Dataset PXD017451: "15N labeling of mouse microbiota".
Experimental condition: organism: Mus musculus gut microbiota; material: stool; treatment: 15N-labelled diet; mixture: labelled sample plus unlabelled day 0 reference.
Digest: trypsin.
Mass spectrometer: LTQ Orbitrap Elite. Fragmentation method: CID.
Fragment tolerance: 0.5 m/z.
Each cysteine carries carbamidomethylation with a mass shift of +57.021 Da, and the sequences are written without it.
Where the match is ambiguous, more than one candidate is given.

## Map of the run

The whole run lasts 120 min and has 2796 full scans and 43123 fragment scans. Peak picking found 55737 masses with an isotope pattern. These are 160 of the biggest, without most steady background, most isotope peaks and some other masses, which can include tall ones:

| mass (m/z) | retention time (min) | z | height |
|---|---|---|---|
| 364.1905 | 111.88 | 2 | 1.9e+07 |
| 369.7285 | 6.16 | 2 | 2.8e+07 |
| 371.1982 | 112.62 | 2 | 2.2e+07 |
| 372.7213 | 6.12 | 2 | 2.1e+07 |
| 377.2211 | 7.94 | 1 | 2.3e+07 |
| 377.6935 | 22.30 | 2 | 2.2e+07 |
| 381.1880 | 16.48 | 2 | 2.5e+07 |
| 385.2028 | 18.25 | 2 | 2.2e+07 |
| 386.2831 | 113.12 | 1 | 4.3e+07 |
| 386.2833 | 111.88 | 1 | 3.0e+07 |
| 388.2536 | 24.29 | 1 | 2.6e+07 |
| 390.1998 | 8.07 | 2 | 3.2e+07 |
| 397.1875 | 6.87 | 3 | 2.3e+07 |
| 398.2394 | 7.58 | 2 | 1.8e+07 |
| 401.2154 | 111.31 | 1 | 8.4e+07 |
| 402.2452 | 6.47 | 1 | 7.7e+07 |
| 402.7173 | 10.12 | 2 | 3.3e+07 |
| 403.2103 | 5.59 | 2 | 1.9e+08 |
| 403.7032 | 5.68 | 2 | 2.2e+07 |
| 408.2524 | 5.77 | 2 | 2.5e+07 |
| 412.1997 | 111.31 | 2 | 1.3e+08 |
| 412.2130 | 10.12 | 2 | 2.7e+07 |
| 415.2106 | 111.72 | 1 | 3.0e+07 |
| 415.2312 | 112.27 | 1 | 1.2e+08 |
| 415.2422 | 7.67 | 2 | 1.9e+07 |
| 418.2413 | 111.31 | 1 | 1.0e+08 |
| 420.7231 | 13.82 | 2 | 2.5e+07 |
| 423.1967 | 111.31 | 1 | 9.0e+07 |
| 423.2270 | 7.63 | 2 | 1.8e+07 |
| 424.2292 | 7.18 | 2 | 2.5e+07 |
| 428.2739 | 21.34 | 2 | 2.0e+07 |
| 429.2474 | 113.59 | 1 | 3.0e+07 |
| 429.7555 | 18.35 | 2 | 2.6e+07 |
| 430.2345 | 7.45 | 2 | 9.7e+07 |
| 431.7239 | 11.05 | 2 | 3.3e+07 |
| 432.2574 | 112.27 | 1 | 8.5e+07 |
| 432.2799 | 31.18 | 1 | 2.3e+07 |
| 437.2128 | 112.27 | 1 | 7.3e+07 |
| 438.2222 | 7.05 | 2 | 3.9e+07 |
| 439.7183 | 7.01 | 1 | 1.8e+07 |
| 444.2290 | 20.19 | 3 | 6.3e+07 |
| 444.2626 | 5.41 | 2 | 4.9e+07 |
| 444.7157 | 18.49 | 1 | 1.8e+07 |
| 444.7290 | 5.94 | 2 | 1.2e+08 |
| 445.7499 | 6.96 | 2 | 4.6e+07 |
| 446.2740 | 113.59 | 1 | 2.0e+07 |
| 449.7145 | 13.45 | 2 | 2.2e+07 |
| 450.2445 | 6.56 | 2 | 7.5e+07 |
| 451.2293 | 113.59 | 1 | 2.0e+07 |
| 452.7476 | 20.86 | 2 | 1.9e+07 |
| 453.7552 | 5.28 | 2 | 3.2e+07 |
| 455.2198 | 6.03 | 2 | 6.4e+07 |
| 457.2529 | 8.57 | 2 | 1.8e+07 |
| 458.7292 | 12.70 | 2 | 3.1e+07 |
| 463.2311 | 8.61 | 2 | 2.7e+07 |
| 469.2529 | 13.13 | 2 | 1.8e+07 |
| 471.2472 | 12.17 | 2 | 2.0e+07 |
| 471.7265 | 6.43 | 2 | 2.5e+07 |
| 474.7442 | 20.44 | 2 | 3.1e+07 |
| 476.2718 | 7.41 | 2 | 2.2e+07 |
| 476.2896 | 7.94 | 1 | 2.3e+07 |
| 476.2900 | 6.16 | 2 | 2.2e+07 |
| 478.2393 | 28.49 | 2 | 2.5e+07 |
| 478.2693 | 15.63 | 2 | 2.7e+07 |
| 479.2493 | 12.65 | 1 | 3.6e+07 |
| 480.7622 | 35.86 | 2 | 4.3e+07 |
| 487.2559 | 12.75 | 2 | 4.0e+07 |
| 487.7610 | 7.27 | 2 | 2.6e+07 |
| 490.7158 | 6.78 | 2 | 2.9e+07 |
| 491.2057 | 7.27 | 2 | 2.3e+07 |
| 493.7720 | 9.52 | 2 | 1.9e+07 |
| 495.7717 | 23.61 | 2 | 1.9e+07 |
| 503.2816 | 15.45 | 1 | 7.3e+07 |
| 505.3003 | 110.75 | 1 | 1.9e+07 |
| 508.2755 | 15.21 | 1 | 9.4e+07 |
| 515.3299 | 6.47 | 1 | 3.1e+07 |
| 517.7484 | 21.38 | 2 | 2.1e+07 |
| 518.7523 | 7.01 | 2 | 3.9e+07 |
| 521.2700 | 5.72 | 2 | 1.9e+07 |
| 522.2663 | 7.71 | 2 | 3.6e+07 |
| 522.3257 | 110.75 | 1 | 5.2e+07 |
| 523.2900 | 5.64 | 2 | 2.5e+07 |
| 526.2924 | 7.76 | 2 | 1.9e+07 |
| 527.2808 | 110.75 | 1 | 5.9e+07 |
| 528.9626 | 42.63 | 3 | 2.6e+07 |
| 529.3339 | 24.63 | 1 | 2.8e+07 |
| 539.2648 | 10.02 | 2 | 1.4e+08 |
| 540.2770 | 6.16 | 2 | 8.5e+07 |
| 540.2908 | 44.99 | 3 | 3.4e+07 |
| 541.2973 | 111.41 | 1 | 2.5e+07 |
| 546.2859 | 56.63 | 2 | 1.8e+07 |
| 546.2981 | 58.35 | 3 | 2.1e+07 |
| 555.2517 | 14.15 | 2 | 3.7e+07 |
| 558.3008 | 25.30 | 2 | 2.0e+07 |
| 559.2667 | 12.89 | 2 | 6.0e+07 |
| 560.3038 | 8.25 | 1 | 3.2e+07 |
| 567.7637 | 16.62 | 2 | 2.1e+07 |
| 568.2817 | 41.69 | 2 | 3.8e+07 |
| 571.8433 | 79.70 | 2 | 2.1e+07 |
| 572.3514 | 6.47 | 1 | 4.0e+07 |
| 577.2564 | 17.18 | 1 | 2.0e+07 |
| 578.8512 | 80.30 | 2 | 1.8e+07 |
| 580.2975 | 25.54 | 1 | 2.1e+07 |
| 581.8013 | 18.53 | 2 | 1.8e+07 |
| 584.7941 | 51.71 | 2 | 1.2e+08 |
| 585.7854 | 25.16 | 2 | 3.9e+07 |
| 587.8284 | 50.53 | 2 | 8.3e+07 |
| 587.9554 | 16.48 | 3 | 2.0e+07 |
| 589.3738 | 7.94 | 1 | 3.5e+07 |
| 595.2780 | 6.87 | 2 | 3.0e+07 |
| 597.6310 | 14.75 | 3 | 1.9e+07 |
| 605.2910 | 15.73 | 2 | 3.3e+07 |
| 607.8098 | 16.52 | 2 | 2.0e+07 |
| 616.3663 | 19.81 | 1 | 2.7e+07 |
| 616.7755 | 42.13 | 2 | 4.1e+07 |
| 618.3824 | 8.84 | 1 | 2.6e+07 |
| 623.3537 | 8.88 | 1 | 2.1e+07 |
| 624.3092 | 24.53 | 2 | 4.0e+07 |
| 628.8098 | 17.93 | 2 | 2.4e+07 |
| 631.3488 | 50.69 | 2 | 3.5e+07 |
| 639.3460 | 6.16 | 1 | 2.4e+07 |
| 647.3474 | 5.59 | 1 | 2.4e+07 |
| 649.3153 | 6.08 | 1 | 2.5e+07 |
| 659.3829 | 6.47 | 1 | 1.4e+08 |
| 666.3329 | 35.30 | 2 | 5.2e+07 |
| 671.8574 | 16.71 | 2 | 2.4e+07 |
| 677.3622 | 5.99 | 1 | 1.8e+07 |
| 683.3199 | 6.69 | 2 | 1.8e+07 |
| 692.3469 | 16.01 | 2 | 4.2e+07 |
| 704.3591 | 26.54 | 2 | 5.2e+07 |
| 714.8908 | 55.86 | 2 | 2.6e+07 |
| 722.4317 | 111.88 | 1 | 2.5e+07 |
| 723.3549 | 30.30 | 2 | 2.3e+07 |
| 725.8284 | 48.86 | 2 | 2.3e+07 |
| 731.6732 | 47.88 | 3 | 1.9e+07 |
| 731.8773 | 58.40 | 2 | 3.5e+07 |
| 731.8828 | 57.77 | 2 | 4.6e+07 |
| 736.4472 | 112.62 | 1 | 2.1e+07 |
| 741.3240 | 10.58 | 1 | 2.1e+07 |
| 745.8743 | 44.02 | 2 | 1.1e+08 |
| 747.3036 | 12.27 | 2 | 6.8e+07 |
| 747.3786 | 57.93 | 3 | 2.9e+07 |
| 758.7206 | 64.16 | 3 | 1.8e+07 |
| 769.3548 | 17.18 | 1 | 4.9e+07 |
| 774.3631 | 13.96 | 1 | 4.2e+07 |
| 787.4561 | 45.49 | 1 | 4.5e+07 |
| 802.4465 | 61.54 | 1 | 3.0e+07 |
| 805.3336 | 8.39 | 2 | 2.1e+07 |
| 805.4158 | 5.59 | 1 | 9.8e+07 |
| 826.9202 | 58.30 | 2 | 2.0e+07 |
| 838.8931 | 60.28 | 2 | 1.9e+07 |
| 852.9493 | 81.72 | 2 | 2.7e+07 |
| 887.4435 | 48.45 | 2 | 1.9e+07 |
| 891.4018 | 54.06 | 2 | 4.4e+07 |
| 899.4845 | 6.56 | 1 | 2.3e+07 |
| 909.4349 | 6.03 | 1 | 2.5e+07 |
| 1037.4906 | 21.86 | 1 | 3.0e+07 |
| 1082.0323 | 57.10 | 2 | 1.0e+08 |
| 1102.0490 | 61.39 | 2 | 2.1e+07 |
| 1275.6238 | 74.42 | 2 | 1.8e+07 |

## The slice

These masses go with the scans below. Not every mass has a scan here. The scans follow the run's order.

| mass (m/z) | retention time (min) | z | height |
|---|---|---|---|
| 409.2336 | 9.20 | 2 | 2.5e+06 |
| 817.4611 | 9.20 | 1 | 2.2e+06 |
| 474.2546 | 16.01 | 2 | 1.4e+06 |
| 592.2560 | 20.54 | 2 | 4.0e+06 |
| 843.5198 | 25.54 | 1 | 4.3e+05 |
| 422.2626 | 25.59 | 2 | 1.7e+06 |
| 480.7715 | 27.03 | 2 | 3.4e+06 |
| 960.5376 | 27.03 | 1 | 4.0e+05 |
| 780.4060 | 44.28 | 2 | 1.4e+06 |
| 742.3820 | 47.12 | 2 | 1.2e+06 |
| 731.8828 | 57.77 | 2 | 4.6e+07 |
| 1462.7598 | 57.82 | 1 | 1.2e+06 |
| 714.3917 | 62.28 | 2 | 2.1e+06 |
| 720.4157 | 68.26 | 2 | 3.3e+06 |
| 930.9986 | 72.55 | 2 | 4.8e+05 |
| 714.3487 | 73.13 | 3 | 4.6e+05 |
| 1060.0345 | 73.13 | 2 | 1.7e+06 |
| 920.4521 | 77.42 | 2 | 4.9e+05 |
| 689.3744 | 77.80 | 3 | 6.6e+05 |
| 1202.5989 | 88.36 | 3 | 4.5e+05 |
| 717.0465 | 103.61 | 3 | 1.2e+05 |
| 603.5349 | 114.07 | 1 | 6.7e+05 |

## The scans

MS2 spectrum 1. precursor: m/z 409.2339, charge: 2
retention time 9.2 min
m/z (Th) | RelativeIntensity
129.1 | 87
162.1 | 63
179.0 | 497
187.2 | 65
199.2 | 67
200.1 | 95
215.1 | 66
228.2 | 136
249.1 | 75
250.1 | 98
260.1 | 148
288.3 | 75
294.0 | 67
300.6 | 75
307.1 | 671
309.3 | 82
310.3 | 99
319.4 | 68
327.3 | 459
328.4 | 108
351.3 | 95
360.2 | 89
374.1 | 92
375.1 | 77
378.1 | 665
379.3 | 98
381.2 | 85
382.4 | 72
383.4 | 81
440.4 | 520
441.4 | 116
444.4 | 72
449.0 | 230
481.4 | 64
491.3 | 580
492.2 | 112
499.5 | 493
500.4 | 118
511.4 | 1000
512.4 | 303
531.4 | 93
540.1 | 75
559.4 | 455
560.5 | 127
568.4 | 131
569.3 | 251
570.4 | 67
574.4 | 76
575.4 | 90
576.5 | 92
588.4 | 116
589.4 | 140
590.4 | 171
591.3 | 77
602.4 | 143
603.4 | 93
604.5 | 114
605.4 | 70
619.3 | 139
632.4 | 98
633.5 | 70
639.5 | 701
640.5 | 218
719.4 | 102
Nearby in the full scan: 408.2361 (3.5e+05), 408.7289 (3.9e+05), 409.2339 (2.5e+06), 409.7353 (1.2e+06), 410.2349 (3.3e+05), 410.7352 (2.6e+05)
Assignments: 179.0 -> y1 +C, 250.1 -> y2 +A, 307.1 -> y3 +G, 378.1 -> y4 +A, 491.3 -> y5 +L, 590.4 -> y6 +V, 228.2 -> b2 +KV, 327.3 -> b3 +V, 440.4 -> b4 +L, 511.4 -> b5 +A, 568.4 -> b6 +G, 639.5 -> b7 +A, 162.1 -> y1-NH3, 309.3 -> b3-H2O, 310.3 -> b3-NH3, 200.1 -> a2, 379.3 -> y4 M+1, 441.4 -> b4 M+1, 492.2 -> y5 M+1, 512.4 -> b5 M+1, 591.3 -> y6 M+1, 640.5 -> b7 M+1
Peptide matches:
1. KVVLAGAC (99%)

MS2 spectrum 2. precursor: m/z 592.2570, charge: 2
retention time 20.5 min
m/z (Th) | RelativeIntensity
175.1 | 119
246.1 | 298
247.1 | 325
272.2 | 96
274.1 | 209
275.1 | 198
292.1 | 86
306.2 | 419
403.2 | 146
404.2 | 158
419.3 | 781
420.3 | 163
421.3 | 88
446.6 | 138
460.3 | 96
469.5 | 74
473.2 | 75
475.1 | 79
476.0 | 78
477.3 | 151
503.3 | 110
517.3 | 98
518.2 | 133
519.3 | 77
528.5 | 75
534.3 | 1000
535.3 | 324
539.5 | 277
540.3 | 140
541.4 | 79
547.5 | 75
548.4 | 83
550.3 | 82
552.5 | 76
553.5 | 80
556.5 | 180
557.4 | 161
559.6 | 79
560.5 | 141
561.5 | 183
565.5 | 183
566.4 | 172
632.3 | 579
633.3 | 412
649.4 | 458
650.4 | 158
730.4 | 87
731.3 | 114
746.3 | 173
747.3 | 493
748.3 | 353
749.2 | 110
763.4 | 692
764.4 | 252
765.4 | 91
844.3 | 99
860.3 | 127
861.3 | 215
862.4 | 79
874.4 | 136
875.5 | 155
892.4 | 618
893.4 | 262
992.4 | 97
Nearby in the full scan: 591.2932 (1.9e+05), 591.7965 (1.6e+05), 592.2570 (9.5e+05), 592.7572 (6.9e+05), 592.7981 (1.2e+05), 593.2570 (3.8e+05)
Assignments: 175.1 -> y1 +R, 306.2 -> y2 +M, 419.3 -> y3 +L, 534.3 -> y4 +D, 649.4 -> y5 +D, 763.4 -> y6 +N, 892.4 -> y7 +E, 528.5 -> y8++ +Y, 292.1 -> b2 +QY, 746.3 -> y6-NH3, 274.1 -> b2-H2O, 403.2 -> b3-H2O, 404.2 -> b3-NH3, 518.2 -> b4-NH3, 632.3 -> b5-H2O, 747.3 -> b6-H2O, 860.3 -> b7-H2O, 861.3 -> b7-NH3, 992.4 -> b8-NH3, 517.3 -> b4-H2O or y4-NH3, 420.3 -> y3 M+1, 764.4 -> y6 M+1, 862.4 -> b7-NH3 M+1, 893.4 -> y7 M+1
Peptide matches:
1. QYENDDLMR (90%)
2. QYENDDIMR (10%)
The sequence fits with Ile and with Leu.

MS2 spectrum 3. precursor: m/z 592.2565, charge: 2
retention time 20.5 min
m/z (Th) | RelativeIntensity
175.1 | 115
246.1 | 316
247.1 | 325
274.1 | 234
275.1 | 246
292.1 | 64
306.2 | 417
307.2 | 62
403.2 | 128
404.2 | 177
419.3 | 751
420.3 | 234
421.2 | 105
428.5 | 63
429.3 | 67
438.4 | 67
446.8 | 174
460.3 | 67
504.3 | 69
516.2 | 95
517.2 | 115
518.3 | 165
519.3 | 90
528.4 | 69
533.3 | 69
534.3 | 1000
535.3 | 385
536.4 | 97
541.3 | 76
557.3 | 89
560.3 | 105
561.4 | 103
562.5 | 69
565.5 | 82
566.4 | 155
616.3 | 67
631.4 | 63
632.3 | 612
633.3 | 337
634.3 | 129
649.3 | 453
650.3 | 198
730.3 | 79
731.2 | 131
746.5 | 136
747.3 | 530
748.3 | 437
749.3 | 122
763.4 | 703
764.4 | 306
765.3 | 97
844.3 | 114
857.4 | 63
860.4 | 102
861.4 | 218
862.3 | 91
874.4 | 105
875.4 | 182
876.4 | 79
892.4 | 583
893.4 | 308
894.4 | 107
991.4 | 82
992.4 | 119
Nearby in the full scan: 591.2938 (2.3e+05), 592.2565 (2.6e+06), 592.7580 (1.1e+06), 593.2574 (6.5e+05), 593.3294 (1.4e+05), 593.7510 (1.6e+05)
The same precursor as scan 2 and at about the same time. The peaks in common include scan 2's y1, y2, y3, y4, y5, y6, y7 and y8++.
Assignments: 175.1 -> y1 +R, 306.2 -> y2 +M, 419.3 -> y3 +L, 534.3 -> y4 +D, 649.3 -> y5 +D, 763.4 -> y6 +N, 892.4 -> y7 +E, 446.8 -> y7++, 528.4 -> y8++ +Y, 292.1 -> b2 +QY, 421.2 -> b3 +E, 516.2 -> y4-H2O, 631.4 -> y5-H2O, 874.4 -> y7-H2O, 274.1 -> b2-H2O, 275.1 -> b2-NH3, 403.2 -> b3-H2O, 404.2 -> b3-NH3, 518.3 -> b4-NH3, 747.3 -> b6-H2O, 860.4 -> b7-H2O, 861.4 -> b7-NH3, 991.4 -> b8-H2O, 992.4 -> b8-NH3, 517.2 -> b4-H2O or y4-NH3, 632.3 -> b5-H2O or y5-NH3, 420.3 -> y3 M+1, 764.4 -> y6 M+1, 862.3 -> b7-NH3 M+1, 893.4 -> y7 M+1
Peptide matches:
1. QYENDDLMR (90%)
2. QYENDDIMR (10%)
The sequence fits with Ile and with Leu.

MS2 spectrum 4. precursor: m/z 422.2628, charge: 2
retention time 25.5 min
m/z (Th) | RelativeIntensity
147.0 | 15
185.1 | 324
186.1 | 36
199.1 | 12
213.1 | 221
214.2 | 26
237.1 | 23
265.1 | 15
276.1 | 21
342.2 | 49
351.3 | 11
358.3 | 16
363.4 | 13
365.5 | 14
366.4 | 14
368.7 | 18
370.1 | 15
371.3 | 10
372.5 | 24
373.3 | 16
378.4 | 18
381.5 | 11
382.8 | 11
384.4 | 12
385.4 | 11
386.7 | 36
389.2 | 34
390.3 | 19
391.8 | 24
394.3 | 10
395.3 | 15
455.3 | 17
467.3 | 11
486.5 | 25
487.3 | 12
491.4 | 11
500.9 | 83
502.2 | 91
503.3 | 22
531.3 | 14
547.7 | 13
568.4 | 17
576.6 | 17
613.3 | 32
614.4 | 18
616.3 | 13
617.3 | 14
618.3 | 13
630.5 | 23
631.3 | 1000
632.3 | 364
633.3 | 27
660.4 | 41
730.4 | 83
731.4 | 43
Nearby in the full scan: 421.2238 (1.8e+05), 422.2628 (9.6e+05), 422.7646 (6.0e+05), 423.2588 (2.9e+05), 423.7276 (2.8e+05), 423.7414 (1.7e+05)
Assignments: 276.1 -> y2 +Q[Deamidated]K, 389.2 -> y3 +L, 502.2 -> y4 +I, 631.3 -> y5 +E, 730.4 -> y6 +V, 213.1 -> b2 +LV, 342.2 -> b3 +E, 613.3 -> y5-H2O, 185.1 -> a2, 503.3 -> y4 M+1, 632.3 -> y5 M+1, 731.4 -> y6 M+1
Peptide matches:
1. LVEILQ[Deamidated]K (90%)
2. IVELLEK (5%)
Different peptides fit this precursor.

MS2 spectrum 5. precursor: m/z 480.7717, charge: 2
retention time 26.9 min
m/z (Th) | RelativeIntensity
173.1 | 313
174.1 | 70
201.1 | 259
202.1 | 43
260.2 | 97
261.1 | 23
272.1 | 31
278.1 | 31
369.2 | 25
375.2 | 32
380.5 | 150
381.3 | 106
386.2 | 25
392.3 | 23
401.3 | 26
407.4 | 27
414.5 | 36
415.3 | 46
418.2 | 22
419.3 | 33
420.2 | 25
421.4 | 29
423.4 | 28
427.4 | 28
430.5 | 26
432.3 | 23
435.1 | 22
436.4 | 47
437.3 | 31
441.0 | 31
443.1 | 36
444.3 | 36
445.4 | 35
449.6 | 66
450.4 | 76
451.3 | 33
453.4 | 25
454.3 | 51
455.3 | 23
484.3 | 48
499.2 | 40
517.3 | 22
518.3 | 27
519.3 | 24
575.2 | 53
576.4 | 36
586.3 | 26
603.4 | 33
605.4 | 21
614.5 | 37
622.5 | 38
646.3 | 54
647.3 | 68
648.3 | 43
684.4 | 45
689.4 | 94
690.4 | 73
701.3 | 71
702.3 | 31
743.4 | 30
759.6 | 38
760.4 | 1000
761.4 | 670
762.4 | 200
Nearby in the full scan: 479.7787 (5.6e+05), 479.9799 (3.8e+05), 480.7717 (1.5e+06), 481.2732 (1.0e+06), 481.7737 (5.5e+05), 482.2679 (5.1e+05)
Assignments: 260.2 -> y2 +LK, 375.2 -> y3 +D, 575.2 -> y5 +LS, 689.4 -> y6 +N, 760.4 -> y7 +A, 380.5 -> y7++, 201.1 -> b2 +TV, 272.1 -> b3 +A, 386.2 -> b4 +N, 499.2 -> b5 +L, 586.3 -> b6 +S, 701.3 -> b7 +D, 743.4 -> y7-NH3, 369.2 -> b4-NH3, 173.1 -> a2, 702.3 -> b7 M+1
Peptide matches:
1. TVANLSDLK (99%)

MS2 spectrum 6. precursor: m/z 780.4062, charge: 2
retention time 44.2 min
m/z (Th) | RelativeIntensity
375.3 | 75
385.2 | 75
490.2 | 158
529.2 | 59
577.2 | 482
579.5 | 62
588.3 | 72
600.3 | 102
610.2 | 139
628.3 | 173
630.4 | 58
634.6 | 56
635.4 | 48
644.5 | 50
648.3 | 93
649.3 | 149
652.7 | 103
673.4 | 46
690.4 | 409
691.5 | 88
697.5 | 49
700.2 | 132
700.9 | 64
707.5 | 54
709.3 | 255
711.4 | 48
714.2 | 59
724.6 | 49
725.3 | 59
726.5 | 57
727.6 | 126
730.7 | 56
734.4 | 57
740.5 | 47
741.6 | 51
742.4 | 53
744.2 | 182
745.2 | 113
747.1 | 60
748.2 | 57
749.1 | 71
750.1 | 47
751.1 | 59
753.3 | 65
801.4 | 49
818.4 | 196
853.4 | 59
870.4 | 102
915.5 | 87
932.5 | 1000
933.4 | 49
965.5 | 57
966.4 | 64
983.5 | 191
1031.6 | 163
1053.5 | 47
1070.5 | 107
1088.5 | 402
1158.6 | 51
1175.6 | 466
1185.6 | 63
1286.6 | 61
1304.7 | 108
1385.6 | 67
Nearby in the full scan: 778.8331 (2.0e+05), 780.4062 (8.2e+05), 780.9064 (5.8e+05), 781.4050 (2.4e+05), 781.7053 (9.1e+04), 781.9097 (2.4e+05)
Assignments: 375.3 -> y3 +TVR, 490.2 -> y4 +D, 577.2 -> y5 +S, 690.4 -> y6 +L, 818.4 -> y7 +Q, 932.5 -> y8 +N, 1031.6 -> y9 +V, 1088.5 -> y10 +G, 1175.6 -> y11 +S, 588.3 -> y11++, 1304.7 -> y12 +E, 652.7 -> y12++, 709.3 -> y13++ +L, 385.2 -> b4, 529.2 -> b6 +SG, 628.3 -> b7 +V, 742.4 -> b8 +N, 870.4 -> b9 +Q, 983.5 -> b10 +L, 1070.5 -> b11 +S, 1185.6 -> b12 +D, 1385.6 -> b14 +TV, 673.4 -> y6-NH3, 801.4 -> y7-NH3, 915.5 -> y8-NH3, 1158.6 -> y11-NH3, 610.2 -> b7-H2O, 725.3 -> b8-NH3, 853.4 -> b9-NH3, 965.5 -> b10-H2O, 966.4 -> b10-NH3, 1053.5 -> b11-NH3, 600.3 -> a7, 691.5 -> y6 M+1, 933.4 -> y8 M+1
Peptide matches:
1. AALESGVNQLSDTVR (99%)

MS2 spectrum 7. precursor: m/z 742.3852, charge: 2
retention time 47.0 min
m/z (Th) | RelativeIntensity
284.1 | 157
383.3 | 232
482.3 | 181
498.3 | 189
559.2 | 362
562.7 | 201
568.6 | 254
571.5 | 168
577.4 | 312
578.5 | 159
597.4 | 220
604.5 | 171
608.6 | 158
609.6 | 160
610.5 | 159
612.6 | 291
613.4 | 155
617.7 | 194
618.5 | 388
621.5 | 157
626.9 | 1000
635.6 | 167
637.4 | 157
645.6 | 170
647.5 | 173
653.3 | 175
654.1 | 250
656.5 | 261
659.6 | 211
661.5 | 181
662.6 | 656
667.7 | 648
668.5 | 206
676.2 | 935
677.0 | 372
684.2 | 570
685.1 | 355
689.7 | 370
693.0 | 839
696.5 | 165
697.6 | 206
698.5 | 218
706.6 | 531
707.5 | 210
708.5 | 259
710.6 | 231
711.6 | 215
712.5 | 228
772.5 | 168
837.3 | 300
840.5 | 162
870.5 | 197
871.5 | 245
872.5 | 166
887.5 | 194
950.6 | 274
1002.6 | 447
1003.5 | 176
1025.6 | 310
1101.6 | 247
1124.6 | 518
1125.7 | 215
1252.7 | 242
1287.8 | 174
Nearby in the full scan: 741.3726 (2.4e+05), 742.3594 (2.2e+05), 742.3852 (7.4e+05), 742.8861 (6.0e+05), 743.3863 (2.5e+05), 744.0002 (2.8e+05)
Assignments: 772.5 -> y7, 887.5 -> y8 +D, 1002.6 -> y9 +D, 1101.6 -> y10 +V, 1287.8 -> y11 +W, 693.0 -> y12++ +P, 383.3 -> b3 +VPW, 482.3 -> b4 +V, 597.4 -> b5 +D, 712.5 -> b6 +D, 840.5 -> b7 +K, 1025.6 -> b9 +GQ, 1124.6 -> b10 +V, 1252.7 -> b11 +Q, 626.9 -> b11++, 870.5 -> y8-NH3, 1003.5 -> y9 M+1, 1125.7 -> b10 M+1
Peptide matches:
1. VPWVDDKGQVQVN (90%)

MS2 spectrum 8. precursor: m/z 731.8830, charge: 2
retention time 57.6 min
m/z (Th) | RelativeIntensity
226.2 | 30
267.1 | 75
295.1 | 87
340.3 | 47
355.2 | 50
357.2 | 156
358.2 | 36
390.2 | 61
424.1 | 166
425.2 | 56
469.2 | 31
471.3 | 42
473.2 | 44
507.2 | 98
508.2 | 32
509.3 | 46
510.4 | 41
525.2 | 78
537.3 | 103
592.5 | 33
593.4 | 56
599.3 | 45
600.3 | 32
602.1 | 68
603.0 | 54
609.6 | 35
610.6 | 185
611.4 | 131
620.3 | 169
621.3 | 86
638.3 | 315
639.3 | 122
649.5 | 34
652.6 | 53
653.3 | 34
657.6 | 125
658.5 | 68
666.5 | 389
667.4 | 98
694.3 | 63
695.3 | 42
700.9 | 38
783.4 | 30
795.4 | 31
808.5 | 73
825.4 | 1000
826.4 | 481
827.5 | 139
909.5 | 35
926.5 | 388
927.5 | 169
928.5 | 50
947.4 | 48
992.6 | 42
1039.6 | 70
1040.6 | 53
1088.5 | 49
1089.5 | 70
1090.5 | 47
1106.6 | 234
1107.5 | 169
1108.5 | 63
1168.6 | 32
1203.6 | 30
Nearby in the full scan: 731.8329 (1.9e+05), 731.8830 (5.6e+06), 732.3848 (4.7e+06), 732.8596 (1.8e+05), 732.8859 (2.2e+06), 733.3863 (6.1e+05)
Assignments: 357.2 -> y3 +PQL, 471.3 -> y4 +N, 599.3 -> y5 +K, 825.4 -> y7 +PE, 926.5 -> y8 +T, 1039.6 -> y9 +I, 1168.6 -> y10 +E, 295.1 -> b2 +FF, 424.1 -> b3 +E, 537.3 -> b4 +I, 638.3 -> b5 +T, 992.6 -> b8 +PEK, 1106.6 -> b9 +N, 1203.6 -> b10 +P, 666.5 -> b11++ +Q, 340.3 -> y3-NH3, 808.5 -> y7-NH3, 909.5 -> y8-NH3, 620.3 -> b5-H2O, 1088.5 -> b9-H2O, 1089.5 -> b9-NH3, 267.1 -> a2, 509.3 -> a4, 358.2 -> y3 M+1, 425.2 -> b3 M+1, 621.3 -> b5-H2O M+1, 639.3 -> b5 M+1, 826.4 -> y7 M+1, 927.5 -> y8 M+1, 1040.6 -> y9 M+1, 1090.5 -> b9-NH3 M+1, 1107.5 -> b9 M+1
Peptide matches:
1. FFEITPEKNPQL (99%)

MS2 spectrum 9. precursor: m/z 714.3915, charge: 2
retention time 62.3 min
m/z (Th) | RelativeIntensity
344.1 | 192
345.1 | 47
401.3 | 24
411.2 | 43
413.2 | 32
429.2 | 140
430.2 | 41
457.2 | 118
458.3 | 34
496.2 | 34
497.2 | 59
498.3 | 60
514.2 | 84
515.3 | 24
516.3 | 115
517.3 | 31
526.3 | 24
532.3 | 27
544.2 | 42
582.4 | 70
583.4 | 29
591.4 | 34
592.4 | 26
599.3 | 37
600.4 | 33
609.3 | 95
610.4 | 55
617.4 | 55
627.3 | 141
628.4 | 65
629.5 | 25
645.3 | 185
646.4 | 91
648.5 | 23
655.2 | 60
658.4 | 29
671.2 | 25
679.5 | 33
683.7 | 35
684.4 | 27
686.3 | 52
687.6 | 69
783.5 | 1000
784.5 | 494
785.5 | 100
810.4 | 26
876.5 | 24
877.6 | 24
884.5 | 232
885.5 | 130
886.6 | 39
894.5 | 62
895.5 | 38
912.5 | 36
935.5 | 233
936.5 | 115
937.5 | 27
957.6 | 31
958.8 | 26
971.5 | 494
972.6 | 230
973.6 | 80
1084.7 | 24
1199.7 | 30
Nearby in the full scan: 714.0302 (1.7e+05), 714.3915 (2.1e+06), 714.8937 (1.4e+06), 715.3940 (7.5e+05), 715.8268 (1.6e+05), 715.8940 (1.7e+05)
Assignments: 401.3 -> y3 +LIR, 516.3 -> y4 +D, 783.5 -> y7 +PGI, 884.5 -> y8 +T, 971.5 -> y9 +S, 1084.7 -> y10 +I, 1199.7 -> y11 +D, 344.1 -> b3 +LDD, 457.2 -> b4 +I, 544.2 -> b5 +S, 645.3 -> b6 +T, 912.5 -> b9 +PGI, 498.3 -> y4-H2O, 526.3 -> b5-H2O, 627.3 -> b6-H2O, 894.5 -> b9-H2O, 429.2 -> a4, 458.3 -> b4 M+1, 517.3 -> y4 M+1, 628.4 -> b6-H2O M+1, 646.4 -> b6 M+1, 784.5 -> y7 M+1, 885.5 -> y8 M+1, 895.5 -> b9-H2O M+1, 972.6 -> y9 M+1
Peptide matches:
1. LDDISTPGIDLIR (99%)

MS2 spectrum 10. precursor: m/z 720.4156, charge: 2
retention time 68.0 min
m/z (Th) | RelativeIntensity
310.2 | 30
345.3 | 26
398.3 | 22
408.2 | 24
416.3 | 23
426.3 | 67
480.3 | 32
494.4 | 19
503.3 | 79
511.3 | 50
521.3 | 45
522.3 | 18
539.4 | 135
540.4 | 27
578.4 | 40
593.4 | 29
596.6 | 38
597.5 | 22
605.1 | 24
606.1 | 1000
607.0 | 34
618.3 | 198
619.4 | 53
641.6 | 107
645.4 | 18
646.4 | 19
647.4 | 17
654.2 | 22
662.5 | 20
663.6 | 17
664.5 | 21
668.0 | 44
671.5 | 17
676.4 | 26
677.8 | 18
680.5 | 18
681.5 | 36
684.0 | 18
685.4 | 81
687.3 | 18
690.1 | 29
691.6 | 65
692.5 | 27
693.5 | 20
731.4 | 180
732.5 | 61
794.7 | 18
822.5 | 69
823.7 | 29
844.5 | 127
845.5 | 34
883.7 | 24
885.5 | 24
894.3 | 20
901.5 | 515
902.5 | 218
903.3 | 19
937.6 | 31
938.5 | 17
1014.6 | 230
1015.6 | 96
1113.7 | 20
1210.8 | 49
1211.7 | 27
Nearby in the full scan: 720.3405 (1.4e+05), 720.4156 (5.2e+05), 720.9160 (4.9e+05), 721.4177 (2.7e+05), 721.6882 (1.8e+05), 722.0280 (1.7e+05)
Assignments: 345.3 -> y3 +GLR, 416.3 -> y4 +A, 503.3 -> y5 +S, 618.3 -> y6 +D, 731.4 -> y7 +I, 844.5 -> y8 +L, 901.5 -> y9 +G, 1014.6 -> y10 +I, 1210.8 -> y12 +PV, 606.1 -> y12++, 641.6 -> y13++ +A, 426.3 -> b5, 539.4 -> b6 +I, 822.5 -> b9 +GLI, 937.6 -> b10 +D, 408.2 -> b5-H2O, 521.3 -> b6-H2O, 578.4 -> b7-H2O, 691.6 -> b8-H2O, 511.3 -> a6, 681.5 -> a8, 522.3 -> b6-H2O M+1, 540.4 -> b6 M+1, 619.4 -> y6 M+1, 692.5 -> b8-H2O M+1, 732.5 -> y7 M+1, 823.7 -> b9 M+1, 845.5 -> y8 M+1, 902.5 -> y9 M+1, 938.5 -> b10 M+1, 1015.6 -> y10 M+1, 1211.7 -> y12 M+1
Peptide matches:
1. TGAPVIGLIDSAGLR (99%)

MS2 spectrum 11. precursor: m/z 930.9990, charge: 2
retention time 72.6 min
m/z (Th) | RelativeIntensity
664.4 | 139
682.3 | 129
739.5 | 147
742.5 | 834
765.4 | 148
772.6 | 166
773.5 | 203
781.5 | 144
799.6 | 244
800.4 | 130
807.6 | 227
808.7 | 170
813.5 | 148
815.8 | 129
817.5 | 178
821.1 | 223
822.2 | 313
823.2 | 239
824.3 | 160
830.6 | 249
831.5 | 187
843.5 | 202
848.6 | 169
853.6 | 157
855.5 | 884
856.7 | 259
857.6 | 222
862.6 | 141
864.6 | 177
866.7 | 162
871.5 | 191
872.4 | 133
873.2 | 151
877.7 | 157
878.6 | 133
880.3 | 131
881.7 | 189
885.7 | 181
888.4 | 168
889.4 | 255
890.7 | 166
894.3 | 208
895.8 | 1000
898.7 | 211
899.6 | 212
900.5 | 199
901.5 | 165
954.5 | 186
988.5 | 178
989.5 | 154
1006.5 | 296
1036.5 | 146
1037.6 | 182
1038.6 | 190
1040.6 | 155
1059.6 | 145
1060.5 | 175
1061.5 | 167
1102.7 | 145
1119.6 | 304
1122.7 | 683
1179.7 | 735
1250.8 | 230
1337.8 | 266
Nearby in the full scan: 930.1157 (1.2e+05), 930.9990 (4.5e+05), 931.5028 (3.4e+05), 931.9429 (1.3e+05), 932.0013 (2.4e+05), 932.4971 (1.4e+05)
Assignments: 742.5 -> y6, 855.5 -> y7 +L, 954.5 -> y8 +V, 1122.7 -> y10 +PA, 1179.7 -> y11 +G, 1250.8 -> y12 +A, 1337.8 -> y13 +S, 682.3 -> b6, 1006.5 -> b10, 1119.6 -> b11 +L, 664.4 -> b6-H2O, 889.4 -> b9-H2O, 856.7 -> y7 M+1
Peptide matches:
1. VYNFSAGPAVLPEEVLR (98%)

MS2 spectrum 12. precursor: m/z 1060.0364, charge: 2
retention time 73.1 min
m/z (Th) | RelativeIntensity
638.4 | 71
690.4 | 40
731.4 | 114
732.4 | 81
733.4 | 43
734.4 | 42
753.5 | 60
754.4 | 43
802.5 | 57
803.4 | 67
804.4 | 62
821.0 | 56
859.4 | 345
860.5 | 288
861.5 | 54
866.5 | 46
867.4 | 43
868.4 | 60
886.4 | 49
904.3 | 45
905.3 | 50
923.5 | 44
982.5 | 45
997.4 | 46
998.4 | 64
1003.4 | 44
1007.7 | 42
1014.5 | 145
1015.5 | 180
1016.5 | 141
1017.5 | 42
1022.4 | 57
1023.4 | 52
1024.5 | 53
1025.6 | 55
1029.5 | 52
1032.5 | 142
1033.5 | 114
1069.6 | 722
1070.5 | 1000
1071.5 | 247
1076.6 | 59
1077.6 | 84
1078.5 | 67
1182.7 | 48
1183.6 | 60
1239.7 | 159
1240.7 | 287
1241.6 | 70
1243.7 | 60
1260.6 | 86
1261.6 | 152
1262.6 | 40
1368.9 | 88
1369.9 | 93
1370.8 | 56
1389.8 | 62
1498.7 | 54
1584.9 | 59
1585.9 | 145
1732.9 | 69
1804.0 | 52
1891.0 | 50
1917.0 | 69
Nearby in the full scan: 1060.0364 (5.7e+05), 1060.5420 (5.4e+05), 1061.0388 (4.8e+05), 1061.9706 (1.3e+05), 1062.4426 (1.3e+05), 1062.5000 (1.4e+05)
Assignments: 731.4 -> y7, 802.5 -> y8 +A, 859.4 -> y9 +G, 1069.6 -> y11 +PI, 1182.7 -> y12 +L, 1239.7 -> y13 +G, 1368.9 -> y14 +E, 1584.9 -> y16 +SE, 866.5 -> y17++ +F, 1260.6 -> b12, 1032.5 -> b10-H2O, 1243.7 -> b12-NH3, 1369.9 -> y14 M+1
Peptide matches:
1. TQSAFSEEGLPIGAGLEDLGK (90%)

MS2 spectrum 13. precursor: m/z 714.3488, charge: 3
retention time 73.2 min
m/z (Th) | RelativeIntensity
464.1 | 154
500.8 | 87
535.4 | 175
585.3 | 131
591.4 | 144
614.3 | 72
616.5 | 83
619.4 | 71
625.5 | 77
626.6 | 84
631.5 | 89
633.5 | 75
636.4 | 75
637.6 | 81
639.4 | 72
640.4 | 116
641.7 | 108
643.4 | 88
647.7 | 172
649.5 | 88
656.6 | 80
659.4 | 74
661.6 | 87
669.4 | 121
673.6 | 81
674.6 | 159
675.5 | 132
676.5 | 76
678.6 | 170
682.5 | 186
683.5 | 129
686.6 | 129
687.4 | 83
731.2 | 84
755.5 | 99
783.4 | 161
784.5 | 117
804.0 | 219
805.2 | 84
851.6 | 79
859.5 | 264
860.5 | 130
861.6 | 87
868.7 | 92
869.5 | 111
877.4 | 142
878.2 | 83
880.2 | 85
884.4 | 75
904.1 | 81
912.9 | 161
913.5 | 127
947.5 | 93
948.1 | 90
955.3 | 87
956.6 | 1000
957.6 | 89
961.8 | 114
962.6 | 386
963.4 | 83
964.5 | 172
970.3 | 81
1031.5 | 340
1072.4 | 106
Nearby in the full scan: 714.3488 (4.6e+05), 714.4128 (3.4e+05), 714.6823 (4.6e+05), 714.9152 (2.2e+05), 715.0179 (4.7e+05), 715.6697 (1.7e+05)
Assignments: none
Peptide matches: unidentified

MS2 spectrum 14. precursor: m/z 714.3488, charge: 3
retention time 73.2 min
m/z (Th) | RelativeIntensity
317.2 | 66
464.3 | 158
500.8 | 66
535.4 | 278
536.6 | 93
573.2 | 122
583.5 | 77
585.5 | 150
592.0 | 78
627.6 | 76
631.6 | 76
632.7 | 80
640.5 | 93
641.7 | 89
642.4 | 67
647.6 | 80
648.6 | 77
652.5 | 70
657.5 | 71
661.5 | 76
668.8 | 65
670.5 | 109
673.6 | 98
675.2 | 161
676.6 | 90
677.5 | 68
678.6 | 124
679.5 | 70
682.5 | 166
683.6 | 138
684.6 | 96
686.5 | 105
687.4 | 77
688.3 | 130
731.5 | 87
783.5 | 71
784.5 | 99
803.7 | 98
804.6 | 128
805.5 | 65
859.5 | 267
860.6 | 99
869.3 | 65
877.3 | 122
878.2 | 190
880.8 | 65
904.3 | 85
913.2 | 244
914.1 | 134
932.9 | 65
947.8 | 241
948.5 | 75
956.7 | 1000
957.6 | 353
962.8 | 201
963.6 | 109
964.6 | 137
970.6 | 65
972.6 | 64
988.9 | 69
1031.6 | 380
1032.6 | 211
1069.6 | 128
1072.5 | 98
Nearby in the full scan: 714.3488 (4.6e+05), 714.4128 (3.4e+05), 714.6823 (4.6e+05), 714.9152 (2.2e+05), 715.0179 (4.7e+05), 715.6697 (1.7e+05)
Compared with scan 12, the neutral mass is about 21.97 Da heavier. Recurring here: scan 12's y7, y9 and y11.
Assignments: 731.5 -> y7, 859.5 -> y9 +GA, 972.6 -> y10 +I, 1069.6 -> y11 +P, 592.0 -> y12++ +L, 956.7 -> y19++, 1072.5 -> b10, 585.5 -> b11++ +P, 670.5 -> b13++ +IG, 657.5 -> y6-NH3, 784.5 -> y8-H2O, 661.5 -> b13-H2O++, 535.4 -> y11++ or b5, 913.2 -> y18++ or b18++, 860.6 -> y9 M+1
Peptide matches:
1. TQSAFSEEGLPIGAGLEDLGK plus a sodium ion in place of a proton (+21.982 Da), site not determined (90%)

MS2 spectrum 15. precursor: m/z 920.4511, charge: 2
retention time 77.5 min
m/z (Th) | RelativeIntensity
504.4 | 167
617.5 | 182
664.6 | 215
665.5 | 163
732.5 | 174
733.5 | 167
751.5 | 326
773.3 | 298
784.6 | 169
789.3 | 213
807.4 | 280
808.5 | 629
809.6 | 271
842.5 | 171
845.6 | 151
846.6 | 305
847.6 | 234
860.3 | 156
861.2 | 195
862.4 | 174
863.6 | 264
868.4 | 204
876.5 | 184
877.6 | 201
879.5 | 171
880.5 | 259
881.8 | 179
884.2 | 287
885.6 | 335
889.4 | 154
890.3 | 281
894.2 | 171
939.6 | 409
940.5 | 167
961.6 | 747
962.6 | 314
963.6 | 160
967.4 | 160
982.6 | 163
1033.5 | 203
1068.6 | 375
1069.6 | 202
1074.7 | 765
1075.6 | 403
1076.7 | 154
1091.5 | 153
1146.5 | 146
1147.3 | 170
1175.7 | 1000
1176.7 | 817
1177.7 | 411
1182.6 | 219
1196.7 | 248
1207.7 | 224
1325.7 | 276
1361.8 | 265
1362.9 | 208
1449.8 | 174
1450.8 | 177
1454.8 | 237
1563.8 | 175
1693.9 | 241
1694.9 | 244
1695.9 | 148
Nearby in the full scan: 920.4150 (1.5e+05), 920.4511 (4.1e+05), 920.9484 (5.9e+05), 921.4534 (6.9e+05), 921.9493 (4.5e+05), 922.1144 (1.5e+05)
Assignments: 504.4 -> y4, 617.5 -> y5 +I, 732.5 -> y6 +D, 846.6 -> y7 +N, 961.6 -> y8 +D, 1074.7 -> y9 +L, 1175.7 -> y10 +T, 1361.8 -> y11 +W, 863.6 -> y14++ +YNS, 879.5 -> b7, 1693.9 -> b14, 1091.5 -> b9-NH3, 1449.8 -> b12-H2O, 1563.8 -> b13-NH3, 962.6 -> y8 M+1, 1075.6 -> y9 M+1, 1176.7 -> y10 M+1, 1362.9 -> y11 M+1, 1694.9 -> b14 M+1
Peptide matches:
1. NYNSWTLDNDIMLIK (99%)

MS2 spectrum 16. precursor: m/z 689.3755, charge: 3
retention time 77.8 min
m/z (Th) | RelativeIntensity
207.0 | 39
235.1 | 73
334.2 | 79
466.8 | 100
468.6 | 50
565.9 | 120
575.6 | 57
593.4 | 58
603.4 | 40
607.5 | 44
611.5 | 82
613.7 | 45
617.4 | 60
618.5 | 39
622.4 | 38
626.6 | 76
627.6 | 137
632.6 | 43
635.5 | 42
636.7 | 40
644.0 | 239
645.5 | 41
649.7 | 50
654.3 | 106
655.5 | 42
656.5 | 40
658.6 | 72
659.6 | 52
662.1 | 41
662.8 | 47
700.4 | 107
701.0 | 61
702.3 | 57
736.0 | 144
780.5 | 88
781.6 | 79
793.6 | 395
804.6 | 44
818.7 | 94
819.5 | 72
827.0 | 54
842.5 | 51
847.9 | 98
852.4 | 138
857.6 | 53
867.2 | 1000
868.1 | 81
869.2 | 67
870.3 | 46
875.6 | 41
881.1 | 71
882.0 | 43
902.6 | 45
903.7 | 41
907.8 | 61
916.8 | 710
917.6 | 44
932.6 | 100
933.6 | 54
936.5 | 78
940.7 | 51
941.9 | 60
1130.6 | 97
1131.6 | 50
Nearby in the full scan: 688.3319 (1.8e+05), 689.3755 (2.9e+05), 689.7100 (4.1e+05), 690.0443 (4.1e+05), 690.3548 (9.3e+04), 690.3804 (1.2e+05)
Assignments: 593.4 -> y5, 932.6 -> y8 +PEL, 466.8 -> y8++, 1130.6 -> y10 +PT, 565.9 -> y10++, 644.0 -> y11++ +R, 700.4 -> y12++ +L, 736.0 -> y13++ +A, 793.6 -> y14++ +D, 867.2 -> y15++ +F, 916.8 -> y16++ +V, 611.5 -> y16+++, 235.1 -> b2 +AY, 334.2 -> b3 +V, 780.5 -> b7, 936.5 -> b8 +R, 207.0 -> a2, 933.6 -> y8 M+1, 1131.6 -> y10 M+1
Peptide matches:
1. AYVFDALRPTPELSFALR (99%)

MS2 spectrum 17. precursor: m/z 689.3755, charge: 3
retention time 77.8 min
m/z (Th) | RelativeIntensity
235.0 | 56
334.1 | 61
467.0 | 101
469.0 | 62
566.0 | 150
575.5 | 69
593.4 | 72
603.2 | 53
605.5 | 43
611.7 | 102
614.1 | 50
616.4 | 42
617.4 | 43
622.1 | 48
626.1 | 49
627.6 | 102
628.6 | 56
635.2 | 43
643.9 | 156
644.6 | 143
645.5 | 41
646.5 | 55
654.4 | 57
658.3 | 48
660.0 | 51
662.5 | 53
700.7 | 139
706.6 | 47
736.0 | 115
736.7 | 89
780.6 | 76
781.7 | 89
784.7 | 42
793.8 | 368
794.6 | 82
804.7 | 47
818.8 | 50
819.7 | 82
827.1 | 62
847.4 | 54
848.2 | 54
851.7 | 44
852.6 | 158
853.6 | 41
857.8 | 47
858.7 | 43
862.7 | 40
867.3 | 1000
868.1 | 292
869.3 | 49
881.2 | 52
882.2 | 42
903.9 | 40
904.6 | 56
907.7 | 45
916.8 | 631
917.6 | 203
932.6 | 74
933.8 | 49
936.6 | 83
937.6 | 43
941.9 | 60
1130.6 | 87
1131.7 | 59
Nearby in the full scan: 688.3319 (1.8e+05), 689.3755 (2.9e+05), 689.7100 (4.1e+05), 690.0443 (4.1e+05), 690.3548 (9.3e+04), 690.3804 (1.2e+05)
The same precursor as scan 16 and at about the same time. Recurring here: that scan's y10++, y11++, y12++, y13++, y14++, y15++, y16++ and y16+++.
Assignments: 593.4 -> y5, 706.6 -> y6 +L, 932.6 -> y8 +PE, 467.0 -> y8++, 1130.6 -> y10 +PT, 566.0 -> y10++, 643.9 -> y11++ +R, 700.7 -> y12++ +L, 736.0 -> y13++ +A, 793.8 -> y14++ +D, 867.3 -> y15++ +F, 916.8 -> y16++ +V, 611.7 -> y16+++, 780.6 -> b7, 936.6 -> b8 +R, 616.4 -> b11++ +PTP, 575.5 -> y5-H2O, 933.8 -> y8 M+1, 1131.7 -> y10 M+1
Peptide matches:
1. AYVFDALRPTPELSFALR (99%)

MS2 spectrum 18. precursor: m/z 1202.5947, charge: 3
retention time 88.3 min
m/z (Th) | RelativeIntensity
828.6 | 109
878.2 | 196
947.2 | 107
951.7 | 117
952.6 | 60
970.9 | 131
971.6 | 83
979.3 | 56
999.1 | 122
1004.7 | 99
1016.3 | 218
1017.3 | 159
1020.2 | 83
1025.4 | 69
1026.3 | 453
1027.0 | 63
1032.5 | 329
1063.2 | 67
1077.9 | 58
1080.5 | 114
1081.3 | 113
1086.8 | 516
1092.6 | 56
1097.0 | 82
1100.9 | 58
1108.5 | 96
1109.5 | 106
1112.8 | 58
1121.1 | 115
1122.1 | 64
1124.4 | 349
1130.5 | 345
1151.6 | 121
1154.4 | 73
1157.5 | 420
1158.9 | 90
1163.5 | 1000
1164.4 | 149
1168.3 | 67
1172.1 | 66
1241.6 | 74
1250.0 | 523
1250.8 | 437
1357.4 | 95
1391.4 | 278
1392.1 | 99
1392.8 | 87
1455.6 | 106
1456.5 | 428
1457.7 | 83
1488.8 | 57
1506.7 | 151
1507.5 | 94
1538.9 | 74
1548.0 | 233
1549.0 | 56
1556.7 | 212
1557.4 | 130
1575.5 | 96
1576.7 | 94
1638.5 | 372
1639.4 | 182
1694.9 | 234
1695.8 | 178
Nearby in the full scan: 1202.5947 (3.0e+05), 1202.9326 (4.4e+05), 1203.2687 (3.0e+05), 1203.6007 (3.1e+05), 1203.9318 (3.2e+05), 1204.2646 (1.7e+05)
Assignments: 1108.5 -> y11, 1032.5 -> y19++, 1157.5 -> y21++ +SY, 979.3 -> b8, 1163.5 -> b10 +SP, 828.6 -> b14++, 878.2 -> b15++ +V, 951.7 -> b16++ +F, 1016.3 -> b17++ +E, 1121.1 -> b19++ +PL, 1250.0 -> b21++ +KE, 1391.4 -> b24++ +PGE, 1455.6 -> b26++ +GA, 1556.7 -> y28++ or b28++, 1164.4 -> b10 M+1
Peptide matches:
1. WLHGNEELSPESYLVFEPLKEPGEGATTYLVT (70%)
2. none of these (30%)

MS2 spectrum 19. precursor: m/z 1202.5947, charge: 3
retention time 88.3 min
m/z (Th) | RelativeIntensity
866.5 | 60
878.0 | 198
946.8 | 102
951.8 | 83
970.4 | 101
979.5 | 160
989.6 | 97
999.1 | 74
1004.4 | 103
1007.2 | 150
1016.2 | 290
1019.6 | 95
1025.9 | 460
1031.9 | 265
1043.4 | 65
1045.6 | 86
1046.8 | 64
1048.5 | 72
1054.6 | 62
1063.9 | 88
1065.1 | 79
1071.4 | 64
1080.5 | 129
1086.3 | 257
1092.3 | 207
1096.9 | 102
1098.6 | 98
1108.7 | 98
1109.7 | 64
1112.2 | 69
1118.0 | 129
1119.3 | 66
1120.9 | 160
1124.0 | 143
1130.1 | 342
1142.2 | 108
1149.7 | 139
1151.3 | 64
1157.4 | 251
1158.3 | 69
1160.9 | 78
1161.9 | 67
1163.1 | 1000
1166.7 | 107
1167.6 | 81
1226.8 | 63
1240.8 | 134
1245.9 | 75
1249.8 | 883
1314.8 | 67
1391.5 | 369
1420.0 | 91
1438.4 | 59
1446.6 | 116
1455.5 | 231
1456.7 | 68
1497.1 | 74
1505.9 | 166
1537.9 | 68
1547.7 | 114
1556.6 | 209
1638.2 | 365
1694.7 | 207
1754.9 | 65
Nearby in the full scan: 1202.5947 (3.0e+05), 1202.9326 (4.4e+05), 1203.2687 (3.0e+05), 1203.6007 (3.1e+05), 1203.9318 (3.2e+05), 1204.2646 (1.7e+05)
Assignments: 1108.7 -> y11, 866.5 -> b7, 979.5 -> b8 +L, 1754.9 -> b15, 878.0 -> b15++, 951.8 -> b16++ +F, 1016.2 -> b17++ +E, 1120.9 -> b19++ +PL, 1249.8 -> b21++ +KE, 1391.5 -> b24++ +PGE, 1420.0 -> b25++ +G, 1455.5 -> b26++ +A, 1505.9 -> b27++ +T, 1004.4 -> b27+++, 1638.2 -> b29++ +TY, 1092.3 -> b29+++, 1694.7 -> b30++ +L, 1130.1 -> b30+++, 1163.1 -> b31+++ +V, 1048.5 -> b9-H2O, 1007.2 -> b17-H2O++, 1112.2 -> b19-H2O++, 1240.8 -> b21-H2O++, 1556.6 -> b28++ or y28++, 1109.7 -> y11 M+1
Peptide matches:
1. WLHGNEELSPESYLVFEPLKEPGEGATTYLVT (99%)

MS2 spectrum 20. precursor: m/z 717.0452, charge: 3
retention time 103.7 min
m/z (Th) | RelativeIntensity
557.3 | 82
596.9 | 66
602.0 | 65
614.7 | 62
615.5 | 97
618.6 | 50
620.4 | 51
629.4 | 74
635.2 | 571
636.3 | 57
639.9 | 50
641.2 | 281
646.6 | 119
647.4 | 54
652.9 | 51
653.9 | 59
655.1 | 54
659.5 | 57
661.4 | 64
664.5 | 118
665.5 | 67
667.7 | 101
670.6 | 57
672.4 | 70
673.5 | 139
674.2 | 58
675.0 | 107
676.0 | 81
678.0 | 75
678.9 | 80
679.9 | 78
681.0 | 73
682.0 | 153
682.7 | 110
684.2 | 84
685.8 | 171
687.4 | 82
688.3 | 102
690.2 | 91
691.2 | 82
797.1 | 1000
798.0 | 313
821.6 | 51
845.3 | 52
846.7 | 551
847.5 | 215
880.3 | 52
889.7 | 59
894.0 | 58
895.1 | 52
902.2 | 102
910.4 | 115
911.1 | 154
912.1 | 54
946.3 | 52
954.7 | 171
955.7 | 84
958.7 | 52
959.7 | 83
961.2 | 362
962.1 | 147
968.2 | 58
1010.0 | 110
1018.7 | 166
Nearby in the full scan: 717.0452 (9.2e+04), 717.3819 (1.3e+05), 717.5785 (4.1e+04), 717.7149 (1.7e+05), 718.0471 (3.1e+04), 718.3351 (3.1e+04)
Assignments: 821.6 -> y7, 596.9 -> y10++ +LEE, 646.6 -> y11++ +V, 797.1 -> y13++ +WD, 846.7 -> y14++ +V, 911.1 -> y15++ +E, 954.7 -> y16++ +S, 1018.7 -> y17++ +Q, 557.3 -> b5
Peptide matches:
1. LQSEVWDVLEEVIKEHPV (99%)

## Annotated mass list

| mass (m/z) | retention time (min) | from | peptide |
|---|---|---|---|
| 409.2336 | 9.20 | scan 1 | KVVLAGAC |
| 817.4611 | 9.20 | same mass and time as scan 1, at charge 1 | KVVLAGAC |
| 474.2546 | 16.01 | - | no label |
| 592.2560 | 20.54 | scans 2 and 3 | QYENDDLMR |
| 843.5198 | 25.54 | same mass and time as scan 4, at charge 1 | LVEILQ[Deamidated]K |
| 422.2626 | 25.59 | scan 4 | LVEILQ[Deamidated]K |
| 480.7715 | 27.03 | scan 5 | TVANLSDLK |
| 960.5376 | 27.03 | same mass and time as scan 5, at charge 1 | TVANLSDLK |
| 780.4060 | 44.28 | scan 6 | AALESGVNQLSDTVR |
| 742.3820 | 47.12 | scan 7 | VPWVDDKGQVQVN |
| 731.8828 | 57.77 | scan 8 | FFEITPEKNPQL |
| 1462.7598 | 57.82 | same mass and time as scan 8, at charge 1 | FFEITPEKNPQL |
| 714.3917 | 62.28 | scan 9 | LDDISTPGIDLIR |
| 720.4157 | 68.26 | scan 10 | TGAPVIGLIDSAGLR |
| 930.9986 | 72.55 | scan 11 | VYNFSAGPAVLPEEVLR |
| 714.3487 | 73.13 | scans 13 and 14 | TQSAFSEEGLPIGAGLEDLGK plus a sodium ion in place of a proton (+21.982 Da), site not determined |
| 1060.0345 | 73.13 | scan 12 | TQSAFSEEGLPIGAGLEDLGK |
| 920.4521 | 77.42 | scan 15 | NYNSWTLDNDIMLIK |
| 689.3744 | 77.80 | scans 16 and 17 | AYVFDALRPTPELSFALR |
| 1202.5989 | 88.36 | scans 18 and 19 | WLHGNEELSPESYLVFEPLKEPGEGATTYLVT |
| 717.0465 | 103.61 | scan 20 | LQSEVWDVLEEVIKEHPV |
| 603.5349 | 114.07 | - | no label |